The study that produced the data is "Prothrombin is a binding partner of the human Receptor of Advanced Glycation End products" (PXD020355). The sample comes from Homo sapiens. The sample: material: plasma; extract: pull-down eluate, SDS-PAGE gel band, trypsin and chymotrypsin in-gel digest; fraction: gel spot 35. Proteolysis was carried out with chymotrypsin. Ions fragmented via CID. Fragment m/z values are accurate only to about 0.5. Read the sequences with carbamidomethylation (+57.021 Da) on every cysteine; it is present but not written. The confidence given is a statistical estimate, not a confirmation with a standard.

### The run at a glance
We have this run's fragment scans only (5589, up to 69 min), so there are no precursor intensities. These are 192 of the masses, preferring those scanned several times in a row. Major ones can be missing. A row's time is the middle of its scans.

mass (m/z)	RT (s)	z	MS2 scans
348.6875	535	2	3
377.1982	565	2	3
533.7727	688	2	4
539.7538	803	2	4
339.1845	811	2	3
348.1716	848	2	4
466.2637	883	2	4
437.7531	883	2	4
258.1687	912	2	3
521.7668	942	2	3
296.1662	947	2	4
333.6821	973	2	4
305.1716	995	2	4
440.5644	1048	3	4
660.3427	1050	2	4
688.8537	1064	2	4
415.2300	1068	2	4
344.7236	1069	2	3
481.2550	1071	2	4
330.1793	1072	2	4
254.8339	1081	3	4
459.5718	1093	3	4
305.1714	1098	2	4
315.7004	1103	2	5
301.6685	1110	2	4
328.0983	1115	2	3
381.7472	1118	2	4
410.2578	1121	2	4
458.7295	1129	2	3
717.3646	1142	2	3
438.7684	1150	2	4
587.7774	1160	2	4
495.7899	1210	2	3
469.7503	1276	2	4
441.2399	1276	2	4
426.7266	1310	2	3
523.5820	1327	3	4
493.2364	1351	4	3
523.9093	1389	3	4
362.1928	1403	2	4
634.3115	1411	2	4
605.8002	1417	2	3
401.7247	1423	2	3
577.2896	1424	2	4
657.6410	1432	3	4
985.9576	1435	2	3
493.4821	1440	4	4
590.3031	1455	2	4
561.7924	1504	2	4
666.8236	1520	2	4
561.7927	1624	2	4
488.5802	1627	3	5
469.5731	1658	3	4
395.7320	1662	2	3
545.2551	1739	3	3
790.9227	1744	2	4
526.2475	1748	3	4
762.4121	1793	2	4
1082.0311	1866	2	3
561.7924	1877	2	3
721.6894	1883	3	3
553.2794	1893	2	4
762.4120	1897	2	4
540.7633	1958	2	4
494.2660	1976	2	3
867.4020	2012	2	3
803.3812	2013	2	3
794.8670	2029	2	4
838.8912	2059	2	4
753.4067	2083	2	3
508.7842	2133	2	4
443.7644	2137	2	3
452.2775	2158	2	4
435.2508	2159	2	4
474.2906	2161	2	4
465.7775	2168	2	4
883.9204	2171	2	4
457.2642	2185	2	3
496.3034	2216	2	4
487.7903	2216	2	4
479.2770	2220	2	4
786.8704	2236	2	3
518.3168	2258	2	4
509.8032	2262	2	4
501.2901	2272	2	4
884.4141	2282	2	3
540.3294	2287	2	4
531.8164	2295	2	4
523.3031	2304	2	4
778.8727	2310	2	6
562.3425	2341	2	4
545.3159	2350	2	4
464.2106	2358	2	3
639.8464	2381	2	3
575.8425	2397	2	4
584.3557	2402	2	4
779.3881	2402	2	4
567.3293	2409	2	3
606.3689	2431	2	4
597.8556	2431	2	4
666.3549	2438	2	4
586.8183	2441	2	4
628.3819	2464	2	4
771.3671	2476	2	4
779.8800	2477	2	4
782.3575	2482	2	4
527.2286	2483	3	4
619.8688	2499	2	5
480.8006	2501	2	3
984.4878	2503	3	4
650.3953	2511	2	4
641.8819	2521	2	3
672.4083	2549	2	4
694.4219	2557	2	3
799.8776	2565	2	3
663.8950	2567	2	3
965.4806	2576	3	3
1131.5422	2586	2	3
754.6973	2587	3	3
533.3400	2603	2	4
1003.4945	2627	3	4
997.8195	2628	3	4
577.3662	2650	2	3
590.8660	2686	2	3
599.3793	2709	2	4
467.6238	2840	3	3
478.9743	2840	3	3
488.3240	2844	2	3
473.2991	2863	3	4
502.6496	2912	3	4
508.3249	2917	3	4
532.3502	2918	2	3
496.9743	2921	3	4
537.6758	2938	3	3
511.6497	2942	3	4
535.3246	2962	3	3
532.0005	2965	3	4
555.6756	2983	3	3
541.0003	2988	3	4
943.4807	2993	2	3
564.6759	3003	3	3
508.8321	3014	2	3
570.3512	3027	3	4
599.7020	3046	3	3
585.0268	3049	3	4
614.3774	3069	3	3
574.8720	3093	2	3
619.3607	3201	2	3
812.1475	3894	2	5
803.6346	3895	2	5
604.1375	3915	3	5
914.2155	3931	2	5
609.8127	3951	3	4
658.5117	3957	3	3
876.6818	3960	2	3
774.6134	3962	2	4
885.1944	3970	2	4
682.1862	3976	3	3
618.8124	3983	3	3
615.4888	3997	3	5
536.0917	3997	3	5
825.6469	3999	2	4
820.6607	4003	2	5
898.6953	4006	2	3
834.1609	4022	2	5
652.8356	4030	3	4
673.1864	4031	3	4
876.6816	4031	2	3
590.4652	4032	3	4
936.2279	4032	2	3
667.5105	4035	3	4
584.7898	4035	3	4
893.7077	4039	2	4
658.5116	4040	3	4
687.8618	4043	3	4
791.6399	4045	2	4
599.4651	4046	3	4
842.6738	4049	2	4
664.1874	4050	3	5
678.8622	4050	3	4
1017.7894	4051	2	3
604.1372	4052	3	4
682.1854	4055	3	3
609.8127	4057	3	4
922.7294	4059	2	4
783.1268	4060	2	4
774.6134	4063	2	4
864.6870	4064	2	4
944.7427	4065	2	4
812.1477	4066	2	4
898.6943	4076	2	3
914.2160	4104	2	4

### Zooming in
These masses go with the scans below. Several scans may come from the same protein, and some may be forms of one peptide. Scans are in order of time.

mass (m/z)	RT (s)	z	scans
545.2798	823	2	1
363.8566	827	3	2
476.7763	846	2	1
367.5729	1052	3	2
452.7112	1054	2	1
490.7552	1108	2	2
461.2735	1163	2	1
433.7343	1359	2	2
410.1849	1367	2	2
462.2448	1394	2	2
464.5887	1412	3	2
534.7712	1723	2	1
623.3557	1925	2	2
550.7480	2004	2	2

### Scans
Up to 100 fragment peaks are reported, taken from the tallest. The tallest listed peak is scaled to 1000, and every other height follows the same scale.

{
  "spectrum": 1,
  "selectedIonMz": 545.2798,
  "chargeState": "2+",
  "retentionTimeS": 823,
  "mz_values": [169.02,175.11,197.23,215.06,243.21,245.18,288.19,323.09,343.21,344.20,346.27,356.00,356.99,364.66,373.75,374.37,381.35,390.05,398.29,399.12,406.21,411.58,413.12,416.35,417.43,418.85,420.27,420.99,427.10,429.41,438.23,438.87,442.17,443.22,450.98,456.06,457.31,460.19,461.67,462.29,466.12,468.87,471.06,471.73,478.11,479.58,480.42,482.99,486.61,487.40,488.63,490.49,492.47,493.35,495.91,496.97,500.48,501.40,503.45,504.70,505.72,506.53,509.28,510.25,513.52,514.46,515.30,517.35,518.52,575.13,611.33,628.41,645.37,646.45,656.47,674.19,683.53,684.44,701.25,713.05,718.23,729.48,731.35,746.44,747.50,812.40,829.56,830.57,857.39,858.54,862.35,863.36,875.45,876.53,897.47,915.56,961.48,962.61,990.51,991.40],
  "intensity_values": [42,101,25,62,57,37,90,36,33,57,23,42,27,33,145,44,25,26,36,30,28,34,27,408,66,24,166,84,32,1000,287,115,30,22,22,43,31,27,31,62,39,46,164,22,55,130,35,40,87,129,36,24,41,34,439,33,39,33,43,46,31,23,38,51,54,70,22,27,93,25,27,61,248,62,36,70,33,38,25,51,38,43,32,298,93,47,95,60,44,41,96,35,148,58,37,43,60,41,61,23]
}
Candidate: VDETNDKIR
Confidence in the match: 99%
Protein: Apolipoprotein B-100 (APOB, P04114)
Fragment annotation: y1 175.11 | y2 288.19 | y3 416.35 | y5 645.37 | y6 746.44 | y6^2 373.75 | y7 875.45 | y7^2 438.23 | y8 990.51 | y8^2 495.91 | b2 215.06 | b3 344.20 | b6 674.19 | y3-18 398.29 | y7-18^2 429.41 | b8-18 897.47 | y3 13C 417.43 | y5 13C 646.45 | y6 13C 747.50 | y7 13C 876.53 | y8 13C 991.40

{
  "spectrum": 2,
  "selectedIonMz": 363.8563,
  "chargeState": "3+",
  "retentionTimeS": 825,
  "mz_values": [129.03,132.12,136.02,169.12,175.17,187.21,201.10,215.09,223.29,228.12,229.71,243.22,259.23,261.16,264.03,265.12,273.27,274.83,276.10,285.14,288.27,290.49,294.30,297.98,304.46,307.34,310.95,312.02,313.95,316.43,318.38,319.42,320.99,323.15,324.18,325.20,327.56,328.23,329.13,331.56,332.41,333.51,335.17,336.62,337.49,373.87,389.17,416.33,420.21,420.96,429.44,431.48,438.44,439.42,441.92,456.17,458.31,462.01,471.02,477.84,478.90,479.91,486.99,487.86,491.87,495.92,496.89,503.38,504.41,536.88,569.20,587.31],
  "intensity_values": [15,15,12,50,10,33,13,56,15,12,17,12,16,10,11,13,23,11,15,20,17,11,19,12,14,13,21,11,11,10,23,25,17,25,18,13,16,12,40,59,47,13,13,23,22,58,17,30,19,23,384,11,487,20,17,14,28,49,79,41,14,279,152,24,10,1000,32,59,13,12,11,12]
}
The same neutral mass as scan 1, in a different charge state and at about the same time. Recurring here: that scan's b2, y3, y6^2, y7^2 and y8^2.
Candidate: VDETNDKIR
Confidence in the match: 99%
Protein: Apolipoprotein B-100 (APOB, P04114)
Fragment annotation: y3 416.33 | y5^2 323.15 | y6^2 373.87 | y7^2 438.44 | y8^2 495.92 | b2 215.09 | b8^2 458.31 | y7-18^2 429.44 | y8-18^2 486.99

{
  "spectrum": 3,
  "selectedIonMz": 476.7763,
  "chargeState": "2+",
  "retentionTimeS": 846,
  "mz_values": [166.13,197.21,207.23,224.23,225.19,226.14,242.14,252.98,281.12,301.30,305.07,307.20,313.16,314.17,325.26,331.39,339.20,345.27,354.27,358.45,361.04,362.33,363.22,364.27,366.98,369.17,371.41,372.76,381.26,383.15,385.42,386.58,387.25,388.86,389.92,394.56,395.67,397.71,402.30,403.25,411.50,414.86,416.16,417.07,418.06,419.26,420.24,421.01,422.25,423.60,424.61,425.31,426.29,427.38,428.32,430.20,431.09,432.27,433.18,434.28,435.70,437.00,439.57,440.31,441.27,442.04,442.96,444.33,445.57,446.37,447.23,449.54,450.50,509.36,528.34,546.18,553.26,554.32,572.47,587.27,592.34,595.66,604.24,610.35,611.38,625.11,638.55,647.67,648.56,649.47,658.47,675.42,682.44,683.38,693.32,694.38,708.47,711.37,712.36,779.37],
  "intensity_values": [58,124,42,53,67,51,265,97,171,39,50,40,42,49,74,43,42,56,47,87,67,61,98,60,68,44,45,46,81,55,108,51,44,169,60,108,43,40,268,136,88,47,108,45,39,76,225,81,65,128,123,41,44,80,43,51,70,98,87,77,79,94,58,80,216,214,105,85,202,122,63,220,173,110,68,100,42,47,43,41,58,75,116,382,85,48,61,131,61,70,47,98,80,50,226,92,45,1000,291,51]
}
Candidate: LKTTKQSF
Confidence in the match: 99%
Protein: Apolipoprotein B-100 (APOB, P04114)
Fragment annotation: y1 166.13 | y2 252.98 | y3 381.26 | y4 509.36 | y5 610.35 | y6 711.37 | y7^2 420.24 | b2 242.14 | b4 444.33 | b5 572.47 | y3-18 363.22 | y5-18 592.34 | b2-18 224.23 | b2-17 225.19 | b3-18 325.26 | b4-18 426.29 | b6-18 682.44 | y5 13C 611.38 | y6 13C 712.36

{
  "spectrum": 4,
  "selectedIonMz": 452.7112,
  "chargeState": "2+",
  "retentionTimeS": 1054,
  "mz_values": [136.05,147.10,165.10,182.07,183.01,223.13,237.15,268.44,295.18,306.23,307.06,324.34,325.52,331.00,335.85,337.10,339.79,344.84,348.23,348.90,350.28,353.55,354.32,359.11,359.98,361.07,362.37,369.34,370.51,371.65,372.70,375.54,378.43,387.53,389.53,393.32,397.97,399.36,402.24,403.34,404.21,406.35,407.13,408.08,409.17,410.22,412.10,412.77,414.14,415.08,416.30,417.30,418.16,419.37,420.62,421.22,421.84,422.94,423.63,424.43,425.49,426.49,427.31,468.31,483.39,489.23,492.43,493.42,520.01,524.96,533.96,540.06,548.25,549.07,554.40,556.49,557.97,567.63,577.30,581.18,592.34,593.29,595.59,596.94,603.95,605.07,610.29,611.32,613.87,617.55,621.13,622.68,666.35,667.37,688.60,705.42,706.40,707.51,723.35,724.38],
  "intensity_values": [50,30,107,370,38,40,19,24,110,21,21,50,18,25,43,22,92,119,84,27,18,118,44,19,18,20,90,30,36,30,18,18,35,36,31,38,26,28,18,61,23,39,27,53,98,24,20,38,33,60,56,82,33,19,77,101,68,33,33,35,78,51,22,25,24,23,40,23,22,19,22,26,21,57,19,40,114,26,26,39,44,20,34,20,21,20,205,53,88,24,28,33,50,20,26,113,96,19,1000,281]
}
Candidate: GEHTGQLY
Confidence in the match: 99%
Protein: Apolipoprotein B-100 (APOB, P04114)
Fragment annotation: y1 182.07 | y2 295.18 | b6 610.29 | b7 723.35 | b7^2 362.37 | y1-17 165.10 | b7-18 705.42 | imm Y 136.05 | b6 13C 611.32 | b7 13C 724.38

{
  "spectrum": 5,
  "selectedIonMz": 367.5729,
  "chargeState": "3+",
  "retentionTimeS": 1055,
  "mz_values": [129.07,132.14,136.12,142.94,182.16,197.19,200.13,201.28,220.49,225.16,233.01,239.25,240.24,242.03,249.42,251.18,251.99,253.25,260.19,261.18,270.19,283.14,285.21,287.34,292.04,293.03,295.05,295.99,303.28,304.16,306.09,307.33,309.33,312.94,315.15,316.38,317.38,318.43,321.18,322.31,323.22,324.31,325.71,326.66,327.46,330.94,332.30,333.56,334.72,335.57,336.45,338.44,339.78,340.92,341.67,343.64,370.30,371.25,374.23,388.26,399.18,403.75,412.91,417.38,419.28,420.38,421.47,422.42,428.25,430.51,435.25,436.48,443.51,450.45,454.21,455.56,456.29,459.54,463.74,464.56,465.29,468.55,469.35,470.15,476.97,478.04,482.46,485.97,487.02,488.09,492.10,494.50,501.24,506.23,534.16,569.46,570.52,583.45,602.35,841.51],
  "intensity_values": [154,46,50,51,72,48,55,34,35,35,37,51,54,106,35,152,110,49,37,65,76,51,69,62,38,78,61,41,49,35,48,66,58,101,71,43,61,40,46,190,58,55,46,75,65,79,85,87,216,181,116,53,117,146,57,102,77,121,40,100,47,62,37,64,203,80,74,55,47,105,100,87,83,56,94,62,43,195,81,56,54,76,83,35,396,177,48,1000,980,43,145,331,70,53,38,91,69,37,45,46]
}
Candidate: KLKETIQKL
Confidence in the match: 99%
Protein: Apolipoprotein B-100 (APOB, P04114)
Fragment annotation: y1 132.14 | y2 260.19 | y3 388.26 | y4^2 251.18 | y5 602.35 | y7^2 430.51 | y3-17 371.25

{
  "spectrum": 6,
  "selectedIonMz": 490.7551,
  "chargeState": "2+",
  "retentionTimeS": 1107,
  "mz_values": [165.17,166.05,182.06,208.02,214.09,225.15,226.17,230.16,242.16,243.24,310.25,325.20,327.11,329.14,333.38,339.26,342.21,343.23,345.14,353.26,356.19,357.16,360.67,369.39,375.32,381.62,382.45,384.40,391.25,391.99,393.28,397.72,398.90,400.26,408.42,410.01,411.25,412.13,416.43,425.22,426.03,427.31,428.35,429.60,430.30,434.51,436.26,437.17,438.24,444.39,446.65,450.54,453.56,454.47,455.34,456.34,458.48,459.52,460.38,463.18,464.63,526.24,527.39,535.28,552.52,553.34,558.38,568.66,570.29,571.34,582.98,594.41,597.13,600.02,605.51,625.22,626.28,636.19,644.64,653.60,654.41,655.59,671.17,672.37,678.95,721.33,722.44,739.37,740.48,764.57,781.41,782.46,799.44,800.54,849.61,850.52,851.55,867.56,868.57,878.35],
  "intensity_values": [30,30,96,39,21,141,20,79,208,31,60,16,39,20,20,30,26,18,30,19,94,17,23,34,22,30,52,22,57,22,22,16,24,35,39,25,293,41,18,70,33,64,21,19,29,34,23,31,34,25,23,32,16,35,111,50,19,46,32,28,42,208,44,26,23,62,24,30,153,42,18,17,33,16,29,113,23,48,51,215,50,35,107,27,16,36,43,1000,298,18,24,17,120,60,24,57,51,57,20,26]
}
Candidate: IQNVDTKY
Confidence in the match: 99%
Protein: Apolipoprotein B-100 (APOB, P04114)
Fragment annotation: y1 182.06 | y2 310.25 | y3 411.25 | y4 526.24 | y5 625.22 | y6 739.37 | b2 242.16 | b3 356.19 | b4 455.34 | b5 570.29 | b7 799.44 | y6-18 721.33 | b2-17 225.15 | b3-17 339.26 | b4-17 438.24 | b5-17 553.34 | b7-18 781.41 | b3 13C 357.16 | y3 13C 412.13 | y4 13C 527.39 | b5 13C 571.34 | y5 13C 626.28 | y6 13C 740.48 | b7 13C 800.54

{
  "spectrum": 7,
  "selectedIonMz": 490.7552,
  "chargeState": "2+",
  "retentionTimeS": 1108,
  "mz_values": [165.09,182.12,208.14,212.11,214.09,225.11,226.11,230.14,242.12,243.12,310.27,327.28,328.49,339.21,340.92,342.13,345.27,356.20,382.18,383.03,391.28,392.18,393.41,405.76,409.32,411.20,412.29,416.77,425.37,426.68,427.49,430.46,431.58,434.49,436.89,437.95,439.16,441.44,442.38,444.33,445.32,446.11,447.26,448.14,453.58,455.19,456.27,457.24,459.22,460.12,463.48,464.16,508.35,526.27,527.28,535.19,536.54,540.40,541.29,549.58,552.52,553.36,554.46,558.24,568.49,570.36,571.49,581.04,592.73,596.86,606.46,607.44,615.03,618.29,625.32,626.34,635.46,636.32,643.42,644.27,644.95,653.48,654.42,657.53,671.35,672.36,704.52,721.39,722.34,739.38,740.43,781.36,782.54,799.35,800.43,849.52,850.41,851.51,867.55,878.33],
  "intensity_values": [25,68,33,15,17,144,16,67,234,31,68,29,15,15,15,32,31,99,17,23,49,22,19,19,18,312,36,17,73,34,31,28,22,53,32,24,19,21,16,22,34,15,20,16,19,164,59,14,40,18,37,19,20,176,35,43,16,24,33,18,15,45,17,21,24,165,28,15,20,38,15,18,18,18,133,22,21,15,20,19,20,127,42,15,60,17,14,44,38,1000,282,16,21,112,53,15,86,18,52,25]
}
Same precursor as scan 6 and at about the same time. Recurring here: scan 6's b5, b7, y1, y2, y3, y4, y5 and y6.
Candidate: IQNVDTKY
Confidence in the match: 99%
Protein: Apolipoprotein B-100 (APOB, P04114)
Fragment annotation: y1 182.12 | y2 310.27 | y3 411.20 | y4 526.27 | y5 625.32 | y6 739.38 | b2 242.12 | b3 356.20 | b4 455.19 | b5 570.36 | b6 671.35 | b7 799.35 | y6-18 721.39 | y7-17 850.41 | b2-17 225.11 | b5-17 553.36 | b6-18 653.48 | y3 13C 412.29 | b4 13C 456.27 | y4 13C 527.28 | b5-17 13C 554.46 | b5 13C 571.49 | y5 13C 626.34 | b6 13C 672.36 | y6 13C 740.43 | b7 13C 800.43 | y7-17 13C 851.51

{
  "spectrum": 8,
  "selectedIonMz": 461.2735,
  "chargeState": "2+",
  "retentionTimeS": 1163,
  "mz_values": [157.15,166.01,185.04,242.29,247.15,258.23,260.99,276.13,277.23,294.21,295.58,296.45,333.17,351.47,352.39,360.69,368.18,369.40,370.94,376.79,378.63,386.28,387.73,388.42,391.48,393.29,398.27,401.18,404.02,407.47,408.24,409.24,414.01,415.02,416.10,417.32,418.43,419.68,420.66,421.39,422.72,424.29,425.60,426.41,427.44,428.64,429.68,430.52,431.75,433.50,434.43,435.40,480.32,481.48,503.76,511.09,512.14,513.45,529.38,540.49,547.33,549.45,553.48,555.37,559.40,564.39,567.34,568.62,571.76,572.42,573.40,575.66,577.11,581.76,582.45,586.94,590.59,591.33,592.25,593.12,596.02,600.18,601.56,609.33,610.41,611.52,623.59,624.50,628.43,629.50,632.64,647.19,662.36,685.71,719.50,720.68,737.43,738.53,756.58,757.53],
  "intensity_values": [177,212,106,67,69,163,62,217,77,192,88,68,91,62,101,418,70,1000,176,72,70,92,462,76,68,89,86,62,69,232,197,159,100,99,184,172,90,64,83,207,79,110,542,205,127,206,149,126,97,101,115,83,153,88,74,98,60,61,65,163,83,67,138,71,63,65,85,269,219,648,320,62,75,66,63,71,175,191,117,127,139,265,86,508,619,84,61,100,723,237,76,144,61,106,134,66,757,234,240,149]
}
Candidate: ALKESVKF
Confidence in the match: 99%
Protein: Apolipoprotein B-100 (APOB, P04114)
Fragment annotation: y1 166.01 | y2 294.21 | y3 393.29 | y4 480.32 | y5 609.33 | y6 737.43 | y6^2 369.40 | b5 529.38 | b6 628.43 | b7 756.58 | y5-18 591.33 | b4-18 424.29 | b6-18 610.41 | a2 157.15 | b6-18 13C 611.52 | b6 13C 629.50 | y6 13C 738.53 | b7 13C 757.53

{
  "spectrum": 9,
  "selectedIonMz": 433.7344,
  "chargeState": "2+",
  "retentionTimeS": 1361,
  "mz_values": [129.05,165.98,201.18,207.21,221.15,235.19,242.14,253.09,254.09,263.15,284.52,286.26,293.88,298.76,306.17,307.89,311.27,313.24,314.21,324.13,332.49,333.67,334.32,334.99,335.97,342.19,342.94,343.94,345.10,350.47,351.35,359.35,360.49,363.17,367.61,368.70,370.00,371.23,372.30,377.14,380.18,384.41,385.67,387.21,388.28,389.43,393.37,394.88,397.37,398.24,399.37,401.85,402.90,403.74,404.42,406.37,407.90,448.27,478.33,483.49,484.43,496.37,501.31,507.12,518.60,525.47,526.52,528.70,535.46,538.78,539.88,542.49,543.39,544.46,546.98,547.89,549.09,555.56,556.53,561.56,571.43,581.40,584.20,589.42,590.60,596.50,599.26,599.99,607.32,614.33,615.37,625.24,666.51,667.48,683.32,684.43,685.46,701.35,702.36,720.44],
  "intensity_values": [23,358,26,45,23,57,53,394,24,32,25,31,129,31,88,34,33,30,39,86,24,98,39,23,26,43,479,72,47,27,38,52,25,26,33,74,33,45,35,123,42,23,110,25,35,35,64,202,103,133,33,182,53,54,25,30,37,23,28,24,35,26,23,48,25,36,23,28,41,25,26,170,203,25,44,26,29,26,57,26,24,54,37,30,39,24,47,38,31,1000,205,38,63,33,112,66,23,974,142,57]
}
Candidate: QLGTTISF
Confidence in the match: 99%
Protein: Apolipoprotein B-100 (APOB, P04114)
Fragment annotation: y1 165.98 | y2 253.09 | y6 625.24 | b2 242.14 | b5 501.31 | b6 614.33 | b7 701.35 | b7-18 683.32 | b6 13C 615.37 | b7 13C 702.36

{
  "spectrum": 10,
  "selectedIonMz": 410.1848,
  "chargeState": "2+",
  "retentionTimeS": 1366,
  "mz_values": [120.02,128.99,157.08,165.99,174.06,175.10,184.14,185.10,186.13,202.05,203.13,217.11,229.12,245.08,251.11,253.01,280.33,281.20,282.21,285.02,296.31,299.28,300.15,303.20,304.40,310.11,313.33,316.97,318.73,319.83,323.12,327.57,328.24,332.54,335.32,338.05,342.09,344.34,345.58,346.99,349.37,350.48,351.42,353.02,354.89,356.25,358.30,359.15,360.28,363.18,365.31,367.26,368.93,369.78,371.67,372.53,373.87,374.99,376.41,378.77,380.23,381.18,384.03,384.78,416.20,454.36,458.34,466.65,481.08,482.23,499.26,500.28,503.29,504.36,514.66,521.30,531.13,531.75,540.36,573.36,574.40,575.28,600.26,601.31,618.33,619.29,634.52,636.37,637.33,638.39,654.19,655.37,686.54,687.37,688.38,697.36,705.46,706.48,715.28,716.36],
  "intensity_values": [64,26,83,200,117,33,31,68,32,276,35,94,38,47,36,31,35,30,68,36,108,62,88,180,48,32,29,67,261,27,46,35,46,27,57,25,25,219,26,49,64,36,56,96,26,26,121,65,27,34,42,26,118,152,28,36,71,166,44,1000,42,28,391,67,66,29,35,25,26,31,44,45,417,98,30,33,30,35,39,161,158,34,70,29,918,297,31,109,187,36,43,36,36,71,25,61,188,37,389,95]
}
Candidate: NSDSLHF
Confidence in the match: 99%
Protein: Apolipoprotein B-100 (APOB, P04114)
Fragment annotation: y1 165.99 | y2 303.20 | y3 416.20 | y4 503.29 | y5 618.33 | y6 705.46 | b2 202.05 | y5-18 600.26 | y6-18 687.37 | y6-18^2 344.34 | b2-18 184.14 | b2-17 185.10 | b3-17 300.15 | b5-18 499.26 | b6-18 636.37 | b6-17 637.33 | a2 174.06 | imm F 120.02 | y4 13C 504.36 | y5-18 13C 601.31 | y5 13C 619.29 | b6-17 13C 638.39 | y6-18 13C 688.38 | y6 13C 706.48

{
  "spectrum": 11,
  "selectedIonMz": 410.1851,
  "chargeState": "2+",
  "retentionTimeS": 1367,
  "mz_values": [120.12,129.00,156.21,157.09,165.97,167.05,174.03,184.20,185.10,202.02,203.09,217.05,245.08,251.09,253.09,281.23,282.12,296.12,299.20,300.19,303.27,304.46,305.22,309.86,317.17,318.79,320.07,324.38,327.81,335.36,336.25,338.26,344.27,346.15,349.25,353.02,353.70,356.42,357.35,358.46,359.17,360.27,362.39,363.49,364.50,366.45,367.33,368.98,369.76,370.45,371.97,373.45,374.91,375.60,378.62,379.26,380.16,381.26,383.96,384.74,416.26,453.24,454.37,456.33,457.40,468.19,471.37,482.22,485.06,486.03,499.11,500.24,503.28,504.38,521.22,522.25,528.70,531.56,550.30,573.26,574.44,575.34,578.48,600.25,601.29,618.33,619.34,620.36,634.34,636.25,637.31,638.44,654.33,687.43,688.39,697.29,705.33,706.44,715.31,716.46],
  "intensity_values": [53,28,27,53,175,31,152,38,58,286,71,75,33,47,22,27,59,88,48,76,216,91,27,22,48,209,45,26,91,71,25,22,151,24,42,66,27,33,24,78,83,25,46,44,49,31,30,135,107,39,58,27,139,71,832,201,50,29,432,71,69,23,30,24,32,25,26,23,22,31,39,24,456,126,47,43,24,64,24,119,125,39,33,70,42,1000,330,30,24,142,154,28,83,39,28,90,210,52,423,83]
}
Same precursor as scan 10 and at about the same time. Shared peaks include that scan's b2, y1, y2, y3, y4, y5 and y6.
Candidate: NSDSLHF
Confidence in the match: 99%
Protein: Apolipoprotein B-100 (APOB, P04114)
Fragment annotation: y1 165.97 | y2 303.27 | y3 416.26 | y4 503.28 | y5 618.33 | y6 705.33 | b2 202.02 | b3 317.17 | b6 654.33 | b6^2 327.81 | y5-18 600.25 | y6-18^2 344.27 | b2-17 185.10 | b3-18 299.20 | b3-17 300.19 | b6-18 636.25 | b6-17 637.31 | a2 174.03 | imm F 120.12 | y4 13C 504.38 | y5 13C 619.34 | b6-17 13C 638.44 | y6 13C 706.44

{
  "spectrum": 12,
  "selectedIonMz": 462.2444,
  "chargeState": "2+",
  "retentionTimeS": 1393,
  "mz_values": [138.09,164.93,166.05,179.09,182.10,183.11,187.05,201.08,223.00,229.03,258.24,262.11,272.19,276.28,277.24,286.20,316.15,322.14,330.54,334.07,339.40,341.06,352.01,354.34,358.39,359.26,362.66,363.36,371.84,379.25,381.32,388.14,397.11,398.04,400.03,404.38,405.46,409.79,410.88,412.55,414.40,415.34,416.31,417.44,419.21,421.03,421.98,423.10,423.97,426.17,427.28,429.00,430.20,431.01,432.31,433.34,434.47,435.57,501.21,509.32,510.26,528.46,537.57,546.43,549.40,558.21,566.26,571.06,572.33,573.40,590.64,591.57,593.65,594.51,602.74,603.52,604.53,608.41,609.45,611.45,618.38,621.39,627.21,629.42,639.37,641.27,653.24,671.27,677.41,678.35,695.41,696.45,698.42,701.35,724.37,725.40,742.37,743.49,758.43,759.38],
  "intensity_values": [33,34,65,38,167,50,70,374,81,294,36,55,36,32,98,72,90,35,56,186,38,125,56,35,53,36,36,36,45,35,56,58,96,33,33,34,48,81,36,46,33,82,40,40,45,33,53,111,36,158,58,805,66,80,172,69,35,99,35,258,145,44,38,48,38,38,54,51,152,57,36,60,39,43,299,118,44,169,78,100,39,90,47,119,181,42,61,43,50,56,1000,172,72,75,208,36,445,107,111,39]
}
Candidate: DLSVKAQY
Confidence in the match: 95%
Protein: Apolipoprotein B-100 (APOB, P04114)
Fragment annotation: y1 182.10 | y4 509.32 | y5 608.41 | y6 695.41 | b2 229.03 | b3 316.15 | b4 415.34 | b7 742.37 | y6-18 677.41 | y6-17 678.35 | b7-18 724.37 | a2 201.08 | y5 13C 609.45 | y6 13C 696.45 | b7 13C 743.49

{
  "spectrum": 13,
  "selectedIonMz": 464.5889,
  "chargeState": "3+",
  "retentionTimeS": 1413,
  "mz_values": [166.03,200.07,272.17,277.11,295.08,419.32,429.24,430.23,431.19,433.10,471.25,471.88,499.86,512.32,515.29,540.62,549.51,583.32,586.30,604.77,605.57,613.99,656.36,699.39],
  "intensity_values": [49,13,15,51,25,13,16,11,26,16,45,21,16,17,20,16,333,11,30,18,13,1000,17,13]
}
Candidate: KADTVAKVQGVEF
Confidence in the match: 99%
Protein: Apolipoprotein B-100 (APOB, P04114)
Fragment annotation: y1 166.03 | y2 295.08 | b5 515.29 | b6 586.30 | b9^2 471.25 | b11^2 549.51 | b12^2 613.99 | y2-18 277.11

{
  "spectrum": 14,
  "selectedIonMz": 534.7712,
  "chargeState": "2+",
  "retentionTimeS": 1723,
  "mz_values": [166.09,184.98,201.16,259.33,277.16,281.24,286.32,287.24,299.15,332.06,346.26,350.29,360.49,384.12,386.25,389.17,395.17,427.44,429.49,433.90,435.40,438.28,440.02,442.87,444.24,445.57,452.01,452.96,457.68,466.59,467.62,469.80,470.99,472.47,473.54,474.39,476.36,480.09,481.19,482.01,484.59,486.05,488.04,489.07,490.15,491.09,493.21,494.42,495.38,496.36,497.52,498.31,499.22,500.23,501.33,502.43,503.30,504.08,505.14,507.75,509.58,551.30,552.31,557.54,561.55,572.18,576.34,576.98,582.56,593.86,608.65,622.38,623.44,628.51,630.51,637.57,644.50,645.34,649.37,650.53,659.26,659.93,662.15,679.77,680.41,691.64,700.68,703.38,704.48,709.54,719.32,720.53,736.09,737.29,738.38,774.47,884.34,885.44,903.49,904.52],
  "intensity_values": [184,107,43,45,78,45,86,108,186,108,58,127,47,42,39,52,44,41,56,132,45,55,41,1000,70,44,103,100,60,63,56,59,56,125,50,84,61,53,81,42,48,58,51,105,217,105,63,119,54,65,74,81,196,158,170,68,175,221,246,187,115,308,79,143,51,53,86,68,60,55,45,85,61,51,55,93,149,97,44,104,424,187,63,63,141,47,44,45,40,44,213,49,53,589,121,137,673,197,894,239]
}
Candidate: ALFGEGKAEF
Confidence in the match: 99%
Protein: Apolipoprotein B-100 (APOB, P04114)
Fragment annotation: y1 166.09 | y4 494.42 | y5 551.30 | y6 680.41 | y7 737.29 | y8 884.34 | y8^2 442.87 | y9^2 499.22 | b4 389.17 | b7 703.38 | b8 774.47 | b9 903.49 | y2-18 277.16 | y4-18 476.36 | y7-18 719.32 | y5 13C 552.31 | y7 13C 738.38 | b9 13C 904.52

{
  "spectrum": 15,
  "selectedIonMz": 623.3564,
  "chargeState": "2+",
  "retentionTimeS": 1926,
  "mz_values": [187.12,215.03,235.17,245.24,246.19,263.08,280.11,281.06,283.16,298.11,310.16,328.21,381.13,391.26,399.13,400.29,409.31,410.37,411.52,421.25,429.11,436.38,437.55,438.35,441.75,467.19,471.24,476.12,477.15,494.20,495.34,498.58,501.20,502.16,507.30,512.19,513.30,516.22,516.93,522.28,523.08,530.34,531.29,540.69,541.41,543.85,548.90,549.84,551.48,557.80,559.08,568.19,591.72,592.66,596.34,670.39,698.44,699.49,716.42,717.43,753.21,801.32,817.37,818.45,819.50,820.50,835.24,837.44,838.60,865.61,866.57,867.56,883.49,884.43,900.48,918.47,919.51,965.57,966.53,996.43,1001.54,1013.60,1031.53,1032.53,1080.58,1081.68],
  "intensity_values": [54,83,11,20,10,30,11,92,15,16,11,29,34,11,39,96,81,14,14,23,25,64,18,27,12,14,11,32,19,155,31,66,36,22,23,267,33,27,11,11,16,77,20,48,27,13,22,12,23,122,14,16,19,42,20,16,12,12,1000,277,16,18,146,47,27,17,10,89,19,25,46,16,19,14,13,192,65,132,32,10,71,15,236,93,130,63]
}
Candidate: TIITTPPLKDF
Confidence in the match: 99%
Protein: Apolipoprotein B-100 (APOB, P04114)
Fragment annotation: y2 281.06 | y6 716.42 | y7 817.37 | y8 918.47 | y9 1031.53 | y9^2 516.22 | b2 215.03 | b3 328.21 | b4 429.11 | b5 530.34 | b8 837.44 | b9 965.57 | b10 1080.58 | y2-18 263.08 | y7-18^2 400.29 | b5-18 512.19 | a2 187.12 | y3 or y7^2 409.31 | b5-18 13C 513.30 | b5 13C 531.29 | y6 13C 717.43 | y7 13C 818.45 | b8 13C 838.60 | y8 13C 919.51 | b9 13C 966.53 | y9 13C 1032.53 | b10 13C 1081.68

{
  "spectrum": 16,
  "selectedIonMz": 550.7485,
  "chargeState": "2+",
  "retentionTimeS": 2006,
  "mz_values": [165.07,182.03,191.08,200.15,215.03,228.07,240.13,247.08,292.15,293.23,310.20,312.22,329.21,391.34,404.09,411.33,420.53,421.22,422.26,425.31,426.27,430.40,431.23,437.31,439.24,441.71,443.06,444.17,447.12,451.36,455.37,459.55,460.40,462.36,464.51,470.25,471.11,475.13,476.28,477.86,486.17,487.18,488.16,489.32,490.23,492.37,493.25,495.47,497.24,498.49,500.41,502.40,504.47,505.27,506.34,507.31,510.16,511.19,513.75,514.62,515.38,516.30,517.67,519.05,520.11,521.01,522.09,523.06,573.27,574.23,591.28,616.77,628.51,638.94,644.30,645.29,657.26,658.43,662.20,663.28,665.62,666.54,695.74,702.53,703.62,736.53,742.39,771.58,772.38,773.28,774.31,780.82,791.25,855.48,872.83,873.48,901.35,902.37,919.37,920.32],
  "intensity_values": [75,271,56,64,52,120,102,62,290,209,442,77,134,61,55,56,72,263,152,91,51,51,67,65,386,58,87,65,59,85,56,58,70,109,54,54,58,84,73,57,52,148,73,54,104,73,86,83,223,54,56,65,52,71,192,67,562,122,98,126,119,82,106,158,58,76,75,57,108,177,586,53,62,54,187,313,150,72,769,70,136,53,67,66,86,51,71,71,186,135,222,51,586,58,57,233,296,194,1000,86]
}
Candidate: NLTDFAEQY
Confidence in the match: 99%
Protein: Apolipoprotein B-100 (APOB, P04114)
Fragment annotation: y1 182.03 | y2 310.20 | y3 439.24 | y4 510.16 | y5 657.26 | y6 772.38 | y7 873.48 | b2 228.07 | b3 329.21 | b5 591.28 | b6 662.20 | b7 791.25 | b8 919.37 | y2-18 292.15 | y3-18 421.22 | b3-17 312.22 | b5-18 573.27 | b5-17 574.23 | b6-18 644.30 | b6-17 645.29 | b7-17 774.31 | b8-18 901.35 | a2 200.15 | y4 13C 511.19 | y5 13C 658.43 | b6 13C 663.28 | b8 13C 920.32

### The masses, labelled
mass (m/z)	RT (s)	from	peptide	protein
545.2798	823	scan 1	VDETNDKIR	APOB
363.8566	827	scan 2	VDETNDKIR	APOB
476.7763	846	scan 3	LKTTKQSF	APOB
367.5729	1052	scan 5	KLKETIQKL	APOB
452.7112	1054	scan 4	GEHTGQLY	APOB
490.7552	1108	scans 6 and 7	IQNVDTKY	APOB
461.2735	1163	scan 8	ALKESVKF	APOB
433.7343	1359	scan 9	QLGTTISF	APOB
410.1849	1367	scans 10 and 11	NSDSLHF	APOB
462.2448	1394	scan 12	DLSVKAQY	APOB
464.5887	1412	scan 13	KADTVAKVQGVEF	APOB
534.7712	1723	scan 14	ALFGEGKAEF	APOB
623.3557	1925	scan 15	TIITTPPLKDF	APOB
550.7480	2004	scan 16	NLTDFAEQY	APOB

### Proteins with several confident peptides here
- Scans 1, 2, 3, 4, 5, 6, 7, 8, 9, 10, 11, 12, 13, 14, 15 and 16: 13 peptides of Apolipoprotein B-100 (APOB, P04114). These scans cover residues 1852-1864, 1886-1892, 1921-1928, 2249-2256, 2300-2307, 2369-2377, 2436-2444, 2560-2568, 2823-2830, 3008-3017, 3140-3150 and 3162-3177 of its 4563 residues.